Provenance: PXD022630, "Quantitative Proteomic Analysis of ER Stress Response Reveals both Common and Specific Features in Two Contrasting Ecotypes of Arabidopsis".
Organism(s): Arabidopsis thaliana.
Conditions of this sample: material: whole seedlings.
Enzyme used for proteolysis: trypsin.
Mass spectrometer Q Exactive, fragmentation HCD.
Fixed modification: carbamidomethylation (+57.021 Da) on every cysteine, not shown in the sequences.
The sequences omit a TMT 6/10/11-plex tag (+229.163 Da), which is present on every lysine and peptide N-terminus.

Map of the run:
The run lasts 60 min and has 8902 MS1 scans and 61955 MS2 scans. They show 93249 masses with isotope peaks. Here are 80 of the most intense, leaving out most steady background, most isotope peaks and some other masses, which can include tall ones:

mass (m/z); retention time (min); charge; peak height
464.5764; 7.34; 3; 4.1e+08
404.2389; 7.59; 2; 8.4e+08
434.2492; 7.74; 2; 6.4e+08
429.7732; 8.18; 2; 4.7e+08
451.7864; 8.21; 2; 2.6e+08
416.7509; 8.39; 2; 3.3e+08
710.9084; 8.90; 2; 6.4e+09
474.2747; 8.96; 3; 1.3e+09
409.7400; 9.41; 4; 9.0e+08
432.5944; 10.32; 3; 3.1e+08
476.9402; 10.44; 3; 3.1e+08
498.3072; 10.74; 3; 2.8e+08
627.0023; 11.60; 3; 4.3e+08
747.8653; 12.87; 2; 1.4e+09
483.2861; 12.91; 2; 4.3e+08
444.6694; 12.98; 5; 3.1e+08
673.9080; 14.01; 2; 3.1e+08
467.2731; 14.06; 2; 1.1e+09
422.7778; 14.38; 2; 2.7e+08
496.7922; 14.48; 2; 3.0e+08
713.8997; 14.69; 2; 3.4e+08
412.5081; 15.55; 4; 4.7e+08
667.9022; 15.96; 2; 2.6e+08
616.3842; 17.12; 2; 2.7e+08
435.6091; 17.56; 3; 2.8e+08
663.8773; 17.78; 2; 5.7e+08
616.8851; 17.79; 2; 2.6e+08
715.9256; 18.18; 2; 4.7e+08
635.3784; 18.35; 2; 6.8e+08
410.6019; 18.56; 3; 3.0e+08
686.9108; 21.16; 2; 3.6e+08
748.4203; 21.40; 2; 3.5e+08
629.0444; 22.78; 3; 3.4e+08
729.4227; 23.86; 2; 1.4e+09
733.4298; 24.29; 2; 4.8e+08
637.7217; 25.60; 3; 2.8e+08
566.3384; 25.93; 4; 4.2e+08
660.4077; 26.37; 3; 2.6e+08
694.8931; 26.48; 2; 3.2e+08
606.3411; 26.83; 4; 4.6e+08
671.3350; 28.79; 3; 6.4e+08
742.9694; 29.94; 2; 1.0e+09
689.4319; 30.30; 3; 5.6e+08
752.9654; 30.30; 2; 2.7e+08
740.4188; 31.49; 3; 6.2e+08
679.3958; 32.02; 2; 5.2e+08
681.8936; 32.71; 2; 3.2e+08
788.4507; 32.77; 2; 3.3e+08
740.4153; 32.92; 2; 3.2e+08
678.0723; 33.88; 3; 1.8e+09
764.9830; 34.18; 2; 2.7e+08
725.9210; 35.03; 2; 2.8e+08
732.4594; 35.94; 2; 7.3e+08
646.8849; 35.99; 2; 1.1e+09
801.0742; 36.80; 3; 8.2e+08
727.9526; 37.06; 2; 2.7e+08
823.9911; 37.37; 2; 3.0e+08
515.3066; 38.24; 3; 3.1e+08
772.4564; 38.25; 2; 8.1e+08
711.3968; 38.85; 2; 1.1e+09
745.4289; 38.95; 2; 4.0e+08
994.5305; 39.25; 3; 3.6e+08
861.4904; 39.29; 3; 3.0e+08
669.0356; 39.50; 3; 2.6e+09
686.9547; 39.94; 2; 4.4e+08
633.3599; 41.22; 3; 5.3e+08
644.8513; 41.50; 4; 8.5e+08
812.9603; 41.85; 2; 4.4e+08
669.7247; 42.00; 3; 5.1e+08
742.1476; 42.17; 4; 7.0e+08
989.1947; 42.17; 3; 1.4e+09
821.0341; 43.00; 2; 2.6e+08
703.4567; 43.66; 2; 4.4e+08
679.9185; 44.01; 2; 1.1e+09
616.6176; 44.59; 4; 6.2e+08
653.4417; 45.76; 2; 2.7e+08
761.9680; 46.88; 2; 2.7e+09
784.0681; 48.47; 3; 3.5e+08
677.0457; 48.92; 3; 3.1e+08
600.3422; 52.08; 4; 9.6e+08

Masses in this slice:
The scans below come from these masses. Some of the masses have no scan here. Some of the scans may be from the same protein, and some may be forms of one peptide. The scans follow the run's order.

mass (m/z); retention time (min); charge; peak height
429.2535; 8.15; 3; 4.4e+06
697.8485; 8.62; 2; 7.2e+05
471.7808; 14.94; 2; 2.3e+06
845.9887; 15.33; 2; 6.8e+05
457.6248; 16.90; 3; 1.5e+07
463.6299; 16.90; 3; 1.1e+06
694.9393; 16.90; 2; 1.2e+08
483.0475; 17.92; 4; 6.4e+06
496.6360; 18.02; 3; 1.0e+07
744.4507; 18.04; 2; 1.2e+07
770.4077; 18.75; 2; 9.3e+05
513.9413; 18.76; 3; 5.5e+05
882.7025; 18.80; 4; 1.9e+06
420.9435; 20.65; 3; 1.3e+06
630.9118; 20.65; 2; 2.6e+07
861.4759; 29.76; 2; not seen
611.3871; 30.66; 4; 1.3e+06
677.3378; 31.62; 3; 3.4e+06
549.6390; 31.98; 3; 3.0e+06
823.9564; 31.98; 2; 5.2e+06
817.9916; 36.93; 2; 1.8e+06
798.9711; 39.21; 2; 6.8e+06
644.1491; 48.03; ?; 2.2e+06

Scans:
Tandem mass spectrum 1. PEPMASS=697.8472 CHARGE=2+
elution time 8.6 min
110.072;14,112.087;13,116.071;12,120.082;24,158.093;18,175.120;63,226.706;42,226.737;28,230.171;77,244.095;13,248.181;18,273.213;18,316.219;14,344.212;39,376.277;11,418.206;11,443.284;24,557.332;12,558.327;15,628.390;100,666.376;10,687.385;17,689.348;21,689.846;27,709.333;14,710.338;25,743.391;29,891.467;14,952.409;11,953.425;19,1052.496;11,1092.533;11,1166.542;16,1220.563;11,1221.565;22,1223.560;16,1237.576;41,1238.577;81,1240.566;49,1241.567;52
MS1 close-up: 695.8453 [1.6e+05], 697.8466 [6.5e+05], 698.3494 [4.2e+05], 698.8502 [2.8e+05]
Assigned peaks: y1+ +R = 175.120, y4+ +GGE = 418.206, y7+ +GFS = 709.333, y9+ +NE = 952.409, b1+ +N = 344.212, b2+ +V = 443.284, b3+ +N = 557.332, b5+ +EG = 743.391, b10+ = 1220.563, y1-NH3+ = 158.093, a1+ = 316.219, prec-NH3++ = 689.348, internal GGE = 244.095, immonium R-NH3 = 112.087, immonium F = 120.082, intact tag = 230.171, prec-NH3++ M+1 = 689.846
Proposed peptide: NVNEGFSGGER [good]
Source protein: ABC transporter I family member 6, chloroplastic (ABCI6, Q9CAF5)

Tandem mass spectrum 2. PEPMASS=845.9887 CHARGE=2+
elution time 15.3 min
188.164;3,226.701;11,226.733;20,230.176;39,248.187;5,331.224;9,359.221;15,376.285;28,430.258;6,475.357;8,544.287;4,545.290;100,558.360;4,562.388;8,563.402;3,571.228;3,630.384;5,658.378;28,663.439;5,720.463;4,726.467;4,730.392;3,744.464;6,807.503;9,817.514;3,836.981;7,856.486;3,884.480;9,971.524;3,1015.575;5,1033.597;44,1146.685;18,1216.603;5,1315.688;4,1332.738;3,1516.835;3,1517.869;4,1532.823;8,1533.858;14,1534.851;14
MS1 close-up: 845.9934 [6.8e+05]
Assigned peaks: y1+ +K = 376.285, y2+ +V = 475.357, y3+ +S = 562.388, y4+ +T = 663.439, y5+ +G = 720.463, y6+ +S = 807.503, y8+ +PE = 1033.597, y9+ +L = 1146.685, y11+ +AD = 1332.738, b1+ +E = 359.221, b2+ +A = 430.258, b3+ +D = 545.290, b4+ +L = 658.378, b6+ +PE = 884.480, b7+ +S = 971.524, b10+ +GTS = 1216.603, b11+ +V = 1315.688, y8-H2O+ = 1015.575, a1+ = 331.224, a4+ = 630.384, a6+ = 856.486, prec-H2O++ = 836.981, intact tag = 230.176
Proposed peptide: EADLPESGTSVK [firm]
Source protein: Protein WVD2-like 4 (WDL4, Q9SJ62)

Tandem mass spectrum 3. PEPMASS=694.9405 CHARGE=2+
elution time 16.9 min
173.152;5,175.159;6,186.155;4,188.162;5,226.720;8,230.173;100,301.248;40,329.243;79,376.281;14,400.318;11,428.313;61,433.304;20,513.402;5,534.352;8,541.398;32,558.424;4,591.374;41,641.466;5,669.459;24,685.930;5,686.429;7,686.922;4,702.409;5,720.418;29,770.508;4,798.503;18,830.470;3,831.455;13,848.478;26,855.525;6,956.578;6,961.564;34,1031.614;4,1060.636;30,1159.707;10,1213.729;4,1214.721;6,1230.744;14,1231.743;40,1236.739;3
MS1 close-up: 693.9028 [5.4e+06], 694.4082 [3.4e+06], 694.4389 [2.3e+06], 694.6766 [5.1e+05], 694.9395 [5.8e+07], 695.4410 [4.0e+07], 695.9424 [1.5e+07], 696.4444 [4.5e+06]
Assigned peaks: y1+ +K = 376.281, y2+ +G = 433.304, y3+ +T = 534.352, y4+ +G = 591.374, y5+ +E = 720.418, y6+ +Q = 848.478, y7+ +L = 961.564, y8+ +V = 1060.636, b1+ +V = 329.243, b2+ +V = 428.313, b3+ +L = 541.398, b4+ +Q = 669.459, b5+ +E = 798.503, b6+ +G = 855.525, b7+ +T = 956.578, y5-H2O+ = 702.409, y6-H2O+ = 830.470, y6-NH3+ = 831.455, a1+ = 301.248, a2+ = 400.318, a3+ = 513.402, a4+ = 641.466, a5+ = 770.508, prec-H2O++ = 685.930, prec-NH3++ = 686.429, intact tag = 230.173, prec-NH3++ M+1 = 686.922
Proposed peptide: VVLQEGTGK [firm]
Source protein: Small ribosomal subunit protein uS9c (RPS9, Q9XJ27)

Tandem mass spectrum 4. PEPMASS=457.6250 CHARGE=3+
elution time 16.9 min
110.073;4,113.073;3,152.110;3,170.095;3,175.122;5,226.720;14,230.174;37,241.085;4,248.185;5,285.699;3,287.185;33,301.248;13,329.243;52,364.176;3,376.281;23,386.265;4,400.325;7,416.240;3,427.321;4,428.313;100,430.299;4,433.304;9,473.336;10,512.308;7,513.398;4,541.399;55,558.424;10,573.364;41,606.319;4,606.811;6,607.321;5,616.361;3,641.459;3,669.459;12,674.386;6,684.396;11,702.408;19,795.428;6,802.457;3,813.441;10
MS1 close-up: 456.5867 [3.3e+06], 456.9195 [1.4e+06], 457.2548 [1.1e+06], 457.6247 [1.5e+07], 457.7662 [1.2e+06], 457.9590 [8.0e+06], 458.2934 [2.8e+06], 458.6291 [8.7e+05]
Against scan 3, this peptide measures about 18.01 Da lighter. The peaks in common include that scan's b1+, b2+, b3+, b4+, y1+ and y2+. Shifted by that mass: that scan's y4+ to 573.364, y5+ to 702.408.
Assigned peaks: y1+ +K = 376.281, y2+ +G = 433.304, y4+ +GT(-h2o) = 573.364, y4++ = 287.185, y5+ +E = 702.408, b1+ +V = 329.243, b2+ +V = 428.313, b3+ +L = 541.399, b4+ +Q = 669.459, y5-H2O+ = 684.396, y6-NH3+ = 813.441, a1+ = 301.248, a4+ = 641.459, intact tag = 230.174
Proposed peptide: VVLQEGT(-h2o)GK [good]
Source protein: Small ribosomal subunit protein uS9c (RPS9, Q9XJ27)

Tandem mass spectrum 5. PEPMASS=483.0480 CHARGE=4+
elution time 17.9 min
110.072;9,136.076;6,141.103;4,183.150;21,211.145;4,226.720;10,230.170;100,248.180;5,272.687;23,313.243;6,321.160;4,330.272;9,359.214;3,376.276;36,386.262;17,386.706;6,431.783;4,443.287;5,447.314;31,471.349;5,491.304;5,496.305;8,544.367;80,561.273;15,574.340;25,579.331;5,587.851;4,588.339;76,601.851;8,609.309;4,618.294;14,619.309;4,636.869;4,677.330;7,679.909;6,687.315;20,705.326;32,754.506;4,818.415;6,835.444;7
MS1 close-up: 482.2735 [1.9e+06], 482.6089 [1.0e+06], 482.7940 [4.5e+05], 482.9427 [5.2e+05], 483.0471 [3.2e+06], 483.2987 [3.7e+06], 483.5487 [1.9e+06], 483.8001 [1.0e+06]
Assigned peaks: y1+ +K = 376.276, y2+ +A = 447.314, y3+ +P = 544.367, y3++ = 272.687, y5+ +PL = 754.506, b1+ +E = 359.214, b3+ +SD = 561.273, b4+ +G = 618.294, b5+ +S = 705.326, b6+ +L = 818.415, b7++ +K = 588.339, b8++ +P = 636.869, b5-H2O+ = 687.315, b7-H2O++ = 579.331, a5+ = 677.330, internal PL-CO = 183.150, internal PL = 211.145, internal LK = 471.349, intact tag = 230.170
Proposed peptide: ESDGSLKPLPAK [good]
Source protein: Alanine--tRNA ligase (ALATS, P36428)

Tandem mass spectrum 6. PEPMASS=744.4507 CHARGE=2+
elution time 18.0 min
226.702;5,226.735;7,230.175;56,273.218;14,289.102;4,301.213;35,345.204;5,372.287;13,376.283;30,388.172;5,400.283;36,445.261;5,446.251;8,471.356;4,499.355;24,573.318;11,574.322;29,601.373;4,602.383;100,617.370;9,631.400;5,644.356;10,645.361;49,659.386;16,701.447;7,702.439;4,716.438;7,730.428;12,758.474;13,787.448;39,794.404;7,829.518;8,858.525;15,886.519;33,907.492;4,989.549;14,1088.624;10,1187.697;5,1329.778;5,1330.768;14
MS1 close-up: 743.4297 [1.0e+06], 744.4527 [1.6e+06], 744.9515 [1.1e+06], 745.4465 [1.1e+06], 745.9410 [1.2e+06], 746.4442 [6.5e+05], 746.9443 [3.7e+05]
Assigned peaks: y1+ +K = 376.283, y3+ +PE = 602.383, y4+ +V = 701.447, y5+ +G = 758.474, y6+ +A = 829.518, y7+ +C = 989.549, y8+ +V = 1088.624, y9+ +V = 1187.697, b1+ +A = 301.213, b2+ +V = 400.283, b3+ +V = 499.355, b4+ +C = 659.386, b5+ +A = 730.428, b6+ +G = 787.448, b7+ +V = 886.519, a1+ = 273.218, a2+ = 372.287, a3+ = 471.356, a4+ = 631.400, a5+ = 702.439, a7+ = 858.525, internal CAG = 289.102, internal VCAG = 388.172, intact tag = 230.175
Proposed peptide: AVVCAGVPEK [firm]
Source protein: Alanine--tRNA ligase (ALATS, P36428)

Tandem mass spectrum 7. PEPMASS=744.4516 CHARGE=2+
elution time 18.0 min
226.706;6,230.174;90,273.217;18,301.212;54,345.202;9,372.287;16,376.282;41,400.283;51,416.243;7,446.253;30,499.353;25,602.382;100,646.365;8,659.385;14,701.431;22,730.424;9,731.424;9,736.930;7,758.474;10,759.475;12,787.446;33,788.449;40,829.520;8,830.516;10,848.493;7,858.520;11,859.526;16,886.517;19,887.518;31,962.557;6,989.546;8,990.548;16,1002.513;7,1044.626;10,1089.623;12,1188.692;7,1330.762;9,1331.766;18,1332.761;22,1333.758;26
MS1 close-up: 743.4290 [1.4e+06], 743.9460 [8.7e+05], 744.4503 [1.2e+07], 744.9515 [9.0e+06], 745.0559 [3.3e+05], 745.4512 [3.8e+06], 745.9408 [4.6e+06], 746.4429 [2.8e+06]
The same precursor as scan 6 and at about the same time. Shared peaks include scan 6's b5+, b6+, b7+, y1+, y3+, y5+, y6+ and y7+.
Assigned peaks: y1+ +K = 376.282, y3+ +PE = 602.382, y5+ +GV = 758.474, y6+ +A = 829.520, y7+ +C = 989.546, b1+ +A = 301.212, b2+ +V = 400.283, b3+ +V = 499.353, b4+ +C = 659.385, b5+ +A = 730.424, b6+ +G = 787.446, b7+ +V = 886.517, a1+ = 273.217, a2+ = 372.287, a7+ = 858.520, intact tag = 230.174
Proposed peptide: AVVCAGVPEK [firm]
Source protein: Alanine--tRNA ligase (ALATS, P36428)

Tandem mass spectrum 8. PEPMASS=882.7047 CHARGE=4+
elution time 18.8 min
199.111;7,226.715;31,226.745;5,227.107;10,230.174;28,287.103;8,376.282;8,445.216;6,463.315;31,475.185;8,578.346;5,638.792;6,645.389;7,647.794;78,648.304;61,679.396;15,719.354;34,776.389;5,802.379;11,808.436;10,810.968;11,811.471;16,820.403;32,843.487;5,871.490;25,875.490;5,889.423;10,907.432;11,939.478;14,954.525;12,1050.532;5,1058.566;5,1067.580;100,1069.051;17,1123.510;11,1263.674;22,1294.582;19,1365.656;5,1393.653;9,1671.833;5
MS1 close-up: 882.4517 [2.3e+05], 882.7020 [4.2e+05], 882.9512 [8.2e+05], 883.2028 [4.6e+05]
Assigned peaks: y1+ +K = 376.282, y2+ +S = 463.315, y3+ +D = 578.346, y4+ +T = 679.396, y5+ +E = 808.436, y6+ +M = 939.478, y9+ +PVQ = 1263.674, y10++ +K = 810.968, y11++ +E = 875.490, y13++ +SA = 954.525, y15++ +PE = 1067.580, b5+ = 719.354, b6+ +T = 820.403, b7+ +S = 907.432, b9+ +TD = 1123.510, b11+ +NG = 1294.582, b12+ +V = 1393.653, y15-H2O++ = 1058.566, b6-H2O+ = 802.379, b7-H2O+ = 889.423, a12+ = 1365.656, internal PE-CO = 199.111, internal PE = 227.107, internal DNG = 287.103, internal SAEK = 645.389, internal PESAEK = 871.490, intact tag = 230.174, y10++ M+1 = 811.471
Proposed peptide: DTSDATSTDNGVPESAEKPVQMETDSK picked at isotope +1 [firm]
Source protein: a variant or close relative of Heat shock 70 kDa protein 15 (HSP70-15, F4HQD4)

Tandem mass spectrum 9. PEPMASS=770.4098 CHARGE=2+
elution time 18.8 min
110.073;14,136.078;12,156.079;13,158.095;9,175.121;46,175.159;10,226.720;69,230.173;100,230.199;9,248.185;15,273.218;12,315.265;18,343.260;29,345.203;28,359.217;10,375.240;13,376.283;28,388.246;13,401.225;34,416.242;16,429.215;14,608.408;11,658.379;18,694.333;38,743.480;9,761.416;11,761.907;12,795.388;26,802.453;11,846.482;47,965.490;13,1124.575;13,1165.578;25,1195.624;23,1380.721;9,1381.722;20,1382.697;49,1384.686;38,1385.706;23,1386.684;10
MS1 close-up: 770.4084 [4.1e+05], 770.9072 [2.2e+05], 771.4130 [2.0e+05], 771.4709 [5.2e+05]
Assigned peaks: y1+ +R = 175.121, y3+ +VT = 375.240, y8+ = 846.482, y10+ +YD = 1124.575, y11+ +A = 1195.624, b1+ +D = 345.203, b2+ +A = 416.242, b4+ +YD = 694.333, b5+ +T = 795.388, b7+ +LG = 965.490, b9+ +AE = 1165.578, y1-NH3+ = 158.095, a2+ = 388.246, immonium Y = 136.078, intact tag = 230.173
Proposed peptide: DAYDTLGAEVTR [firm]
Source protein: Nuclear pore complex protein NUP93A (NUP93A, O22224)

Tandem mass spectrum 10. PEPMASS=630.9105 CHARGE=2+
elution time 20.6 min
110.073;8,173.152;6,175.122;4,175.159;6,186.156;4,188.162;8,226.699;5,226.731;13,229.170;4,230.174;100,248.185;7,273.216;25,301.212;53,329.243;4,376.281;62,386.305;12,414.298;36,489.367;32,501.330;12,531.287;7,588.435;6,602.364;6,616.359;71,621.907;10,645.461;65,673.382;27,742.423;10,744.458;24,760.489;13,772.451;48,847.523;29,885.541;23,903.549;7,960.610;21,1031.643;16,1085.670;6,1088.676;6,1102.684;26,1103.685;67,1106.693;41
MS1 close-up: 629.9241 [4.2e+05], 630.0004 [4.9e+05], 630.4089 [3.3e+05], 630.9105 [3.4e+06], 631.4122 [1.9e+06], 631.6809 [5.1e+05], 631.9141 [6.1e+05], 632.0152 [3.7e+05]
Assigned peaks: y1+ +K = 376.281, y2+ +I = 489.367, y3+ +V = 588.435, y4+ +G = 645.461, y5+ +D = 760.489, y6+ +S = 847.523, y7+ +L = 960.610, b1+ +A = 301.212, b2+ +L = 414.298, b3+ +S = 501.330, b4+ +D = 616.359, b5+ +G = 673.382, b6+ +V = 772.451, b7+ +I = 885.541, a1+ = 273.216, a2+ = 386.305, a6+ = 744.458, prec-H2O++ = 621.907, intact tag = 230.174
Proposed peptide: ALSDGVIK [firm]
Source protein: Probable sugar phosphate/phosphate translocator At2g25520 (At2g25520, Q9SKJ7) (or a close relative)

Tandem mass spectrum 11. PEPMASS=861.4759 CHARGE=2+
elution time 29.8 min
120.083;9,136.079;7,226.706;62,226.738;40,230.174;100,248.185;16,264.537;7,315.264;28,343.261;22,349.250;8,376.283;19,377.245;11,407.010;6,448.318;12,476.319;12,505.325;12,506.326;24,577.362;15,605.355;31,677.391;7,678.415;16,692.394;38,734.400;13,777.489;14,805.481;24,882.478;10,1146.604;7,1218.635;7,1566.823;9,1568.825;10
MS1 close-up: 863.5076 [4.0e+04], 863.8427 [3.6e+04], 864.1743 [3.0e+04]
Assigned peaks: y1+ +K = 376.283, y2+ +E = 505.325, y5+ +GGD = 734.400, b1+ +I = 343.261, b2+ +Y = 506.326, b3+ +A = 577.362, b4+ +T = 678.415, a1+ = 315.264, immonium F = 120.083, immonium Y = 136.079, intact tag = 230.174
Proposed peptide: IYATYFGGDEK [firm]
Source protein: Alanine--tRNA ligase (ALATS, P36428)

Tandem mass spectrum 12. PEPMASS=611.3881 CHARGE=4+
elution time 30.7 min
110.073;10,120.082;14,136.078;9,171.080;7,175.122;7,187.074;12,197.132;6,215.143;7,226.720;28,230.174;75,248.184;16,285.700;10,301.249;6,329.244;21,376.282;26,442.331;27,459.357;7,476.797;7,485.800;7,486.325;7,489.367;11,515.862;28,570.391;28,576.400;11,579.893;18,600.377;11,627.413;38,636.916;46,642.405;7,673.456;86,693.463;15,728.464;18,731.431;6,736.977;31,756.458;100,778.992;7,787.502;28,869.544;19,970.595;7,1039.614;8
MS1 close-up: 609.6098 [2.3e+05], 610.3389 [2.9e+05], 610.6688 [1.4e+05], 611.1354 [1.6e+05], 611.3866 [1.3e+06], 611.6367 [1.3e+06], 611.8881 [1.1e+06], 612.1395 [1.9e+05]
Assigned peaks: y1+ +K = 376.282, y2+ +L = 489.367, y3+ +S = 576.400, y4+ +P = 673.456, y5++ +K = 515.862, y6++ +Q = 579.893, y7++ +N = 636.916, y8++ +L = 693.463, y9++ +S = 736.977, y10++ +T = 787.502, b1+ +V = 329.244, b2+ +I = 442.331, b3+ +Q = 570.391, b4+ +G = 627.413, b5+ +E = 756.458, b6+ +L = 869.544, b7+ +T = 970.595, y9-NH3++ = 728.464, y10-NH3++ = 778.992, b8-H2O+ = 1039.614, a1+ = 301.249, internal GE = 187.074, internal LT-H2O = 197.132, internal LT = 215.143, internal QK = 486.325, internal NQK = 600.377, intact tag = 230.174
Proposed peptide: VIQGELTSLNQKPSLK [firm]
Source protein: RING-type E3 ubiquitin transferase (At1g52780, F4IEK8)

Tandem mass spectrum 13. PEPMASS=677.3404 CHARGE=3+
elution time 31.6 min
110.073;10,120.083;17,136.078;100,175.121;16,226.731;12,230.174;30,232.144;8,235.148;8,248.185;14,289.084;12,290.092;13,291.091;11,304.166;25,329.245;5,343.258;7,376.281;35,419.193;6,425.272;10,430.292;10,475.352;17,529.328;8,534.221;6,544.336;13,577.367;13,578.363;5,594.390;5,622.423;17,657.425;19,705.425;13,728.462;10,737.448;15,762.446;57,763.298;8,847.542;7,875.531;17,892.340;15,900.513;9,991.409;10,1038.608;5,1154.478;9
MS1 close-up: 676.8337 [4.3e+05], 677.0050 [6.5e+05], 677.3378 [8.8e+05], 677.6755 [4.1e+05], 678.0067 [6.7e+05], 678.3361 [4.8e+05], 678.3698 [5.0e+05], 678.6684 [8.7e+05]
Assigned peaks: y1+ +R = 175.121, y2+ +E = 304.166, y3+ +D = 419.193, y4+ +D = 534.221, y6+ +ND = 763.298, y7+ +E = 892.340, y8+ +V = 991.409, y9+ +Y = 1154.478, b1+ +I = 343.258, b2+ +S = 430.292, b3+ +F = 577.367, b4+ +Q = 705.425, b5+ +G = 762.446, b6+ +I = 875.531, b7+ +Y = 1038.608, a6+ = 847.542, immonium F = 120.083, immonium Y = 136.078, intact tag = 230.174, b3+ M+1 = 578.363
Proposed peptide: ISFQGIYVENDDDER picked at isotope +1 [firm]
Source protein: RING-type E3 ubiquitin transferase (At1g52780, F4IEK8)

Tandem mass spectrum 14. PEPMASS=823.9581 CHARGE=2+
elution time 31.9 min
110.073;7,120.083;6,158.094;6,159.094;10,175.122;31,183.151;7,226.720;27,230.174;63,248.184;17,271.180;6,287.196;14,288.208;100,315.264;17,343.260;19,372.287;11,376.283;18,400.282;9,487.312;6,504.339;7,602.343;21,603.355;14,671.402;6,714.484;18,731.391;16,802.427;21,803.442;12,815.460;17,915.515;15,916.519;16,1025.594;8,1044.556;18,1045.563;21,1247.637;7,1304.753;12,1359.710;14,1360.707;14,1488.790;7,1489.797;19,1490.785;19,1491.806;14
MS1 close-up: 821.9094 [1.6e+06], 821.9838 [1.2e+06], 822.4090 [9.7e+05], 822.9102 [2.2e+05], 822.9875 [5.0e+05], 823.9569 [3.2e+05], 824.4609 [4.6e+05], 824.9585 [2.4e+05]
Assigned peaks: y1+ +R = 175.122, y2+ +L = 288.208, y5+ +LSD = 603.355, y8+ +ALE = 916.519, y9+ +E = 1045.563, y11+ +SD = 1247.637, y12+ +I = 1360.707, b1+ +G = 287.196, b2+ +I = 400.282, b3+ +S = 487.312, b4+ +D = 602.343, b5+ +E = 731.391, b6+ +A = 802.427, b7+ +L = 915.515, b8+ +E = 1044.556, b11+ +LSD = 1359.710, y1-NH3+ = 158.094, y2-NH3+ = 271.180, a2+ = 372.287, intact tag = 230.174, b6+ M+1 = 803.442
Proposed peptide: GISDEALELSDLR [firm]
Source protein: rRNA methylase-like protein (F8M21_280, Q9LXE4)

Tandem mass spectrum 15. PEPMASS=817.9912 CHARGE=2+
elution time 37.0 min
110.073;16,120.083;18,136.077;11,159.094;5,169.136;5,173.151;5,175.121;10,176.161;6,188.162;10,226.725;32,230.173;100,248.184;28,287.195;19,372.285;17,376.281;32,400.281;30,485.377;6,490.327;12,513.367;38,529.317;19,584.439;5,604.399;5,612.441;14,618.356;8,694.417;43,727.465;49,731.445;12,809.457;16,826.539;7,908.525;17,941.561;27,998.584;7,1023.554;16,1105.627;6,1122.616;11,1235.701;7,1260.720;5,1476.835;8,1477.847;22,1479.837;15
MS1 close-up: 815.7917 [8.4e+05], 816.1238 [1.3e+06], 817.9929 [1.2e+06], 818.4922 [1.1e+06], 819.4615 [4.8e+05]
Assigned peaks: y1+ +K = 376.281, y2+ +N = 490.327, y4+ +GF = 694.417, y5+ +D = 809.457, y6+ +V = 908.525, y7+ +D = 1023.554, y8+ +V = 1122.616, y9+ +L = 1235.701, y9++ = 618.356, b1+ +G = 287.195, b2+ +L = 400.281, b3+ +L = 513.367, b4+ +V = 612.441, b5+ +D = 727.465, b6+ +V = 826.539, b7+ +D = 941.561, b8+ +G = 998.584, a2+ = 372.285, a3+ = 485.377, a4+ = 584.439, immonium F = 120.083, intact tag = 230.173
Proposed peptide: GLLVDVDGFNK [firm]
Source protein: Alanine--tRNA ligase (ALATS, P36428)

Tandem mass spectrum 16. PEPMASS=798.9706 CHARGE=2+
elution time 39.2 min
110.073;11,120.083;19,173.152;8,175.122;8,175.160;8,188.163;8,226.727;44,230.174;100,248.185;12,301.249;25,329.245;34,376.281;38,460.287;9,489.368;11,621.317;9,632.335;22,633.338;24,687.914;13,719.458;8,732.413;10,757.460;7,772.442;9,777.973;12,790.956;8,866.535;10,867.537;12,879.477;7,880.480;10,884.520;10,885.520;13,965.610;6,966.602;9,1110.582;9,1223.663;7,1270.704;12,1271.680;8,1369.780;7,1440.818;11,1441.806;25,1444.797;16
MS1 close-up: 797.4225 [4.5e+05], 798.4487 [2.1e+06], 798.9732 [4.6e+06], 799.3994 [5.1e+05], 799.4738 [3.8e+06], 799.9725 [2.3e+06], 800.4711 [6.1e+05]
Assigned peaks: y1+ +K = 376.281, y2+ +L = 489.368, y4+ +TE = 719.458, y5+ +F = 866.535, y6+ +V = 965.610, b1+ +V = 329.245, b2+ +M = 460.287, b4+ +GD = 632.335, a1+ = 301.249, immonium F = 120.083, intact tag = 230.174
Proposed peptide: VMGDVFTELK [firm]
Source protein: Alanine--tRNA ligase (ALATS, P36428)

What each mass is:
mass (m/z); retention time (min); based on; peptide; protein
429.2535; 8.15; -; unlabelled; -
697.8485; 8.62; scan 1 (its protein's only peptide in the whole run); NVNEGFSGGER; ABCI6 (rests on one peptide)
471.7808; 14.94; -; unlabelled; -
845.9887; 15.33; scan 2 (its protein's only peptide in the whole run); EADLPESGTSVK; WDL4 (rests on one peptide)
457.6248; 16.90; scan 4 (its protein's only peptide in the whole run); VVLQEGT(-h2o)GK; RPS9 (rests on one peptide)
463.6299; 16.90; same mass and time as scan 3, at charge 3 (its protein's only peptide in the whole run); VVLQEGTGK; RPS9 (rests on one peptide)
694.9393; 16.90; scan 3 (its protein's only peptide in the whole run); VVLQEGTGK; RPS9 (rests on one peptide)
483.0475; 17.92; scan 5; ESDGSLKPLPAK; ALATS
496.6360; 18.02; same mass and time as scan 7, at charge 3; AVVCAGVPEK; ALATS
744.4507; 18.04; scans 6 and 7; AVVCAGVPEK; ALATS
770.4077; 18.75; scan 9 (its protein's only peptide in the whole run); DAYDTLGAEVTR; NUP93A (rests on one peptide)
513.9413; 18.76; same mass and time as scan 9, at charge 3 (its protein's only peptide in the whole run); DAYDTLGAEVTR; NUP93A (rests on one peptide)
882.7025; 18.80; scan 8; DTSDATSTDNGVPESAEKPVQMETDSK picked at isotope +1; a variant or close relative of HSP70-15
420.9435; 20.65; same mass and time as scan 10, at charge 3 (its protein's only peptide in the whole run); ALSDGVIK; At2g25520 (or a close relative) (rests on one peptide)
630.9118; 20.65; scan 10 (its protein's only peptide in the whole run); ALSDGVIK; At2g25520 (or a close relative) (rests on one peptide)
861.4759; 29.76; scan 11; IYATYFGGDEK; ALATS
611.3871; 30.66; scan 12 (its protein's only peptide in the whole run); VIQGELTSLNQKPSLK; RING-type E3 ubiquitin transferase (F4IEK8) (rests on one peptide)
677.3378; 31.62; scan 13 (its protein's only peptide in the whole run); ISFQGIYVENDDDER picked at isotope +1; RING-type E3 ubiquitin transferase (F4IEK8) (rests on one peptide)
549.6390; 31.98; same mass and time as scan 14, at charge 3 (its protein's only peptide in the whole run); GISDEALELSDLR; rRNA methylase-like protein (Q9LXE4) (rests on one peptide)
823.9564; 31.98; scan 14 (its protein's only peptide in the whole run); GISDEALELSDLR; rRNA methylase-like protein (Q9LXE4) (rests on one peptide)
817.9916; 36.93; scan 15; GLLVDVDGFNK; ALATS
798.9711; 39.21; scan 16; VMGDVFTELK; ALATS
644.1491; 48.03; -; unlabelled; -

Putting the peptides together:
- Scans 5, 6, 7, 11, 15 and 16: 5 peptides of Alanine--tRNA ligase (ALATS, P36428). These scans cover residues 187-197, 278-289, 409-418, 485-495 and 936-945 of its 1003 residues.
- Scans 12 and 13: 2 peptides of RING-type E3 ubiquitin transferase (At1g52780, F4IEK8). These scans cover residues 179-193 and 248-263 of its 1059 residues.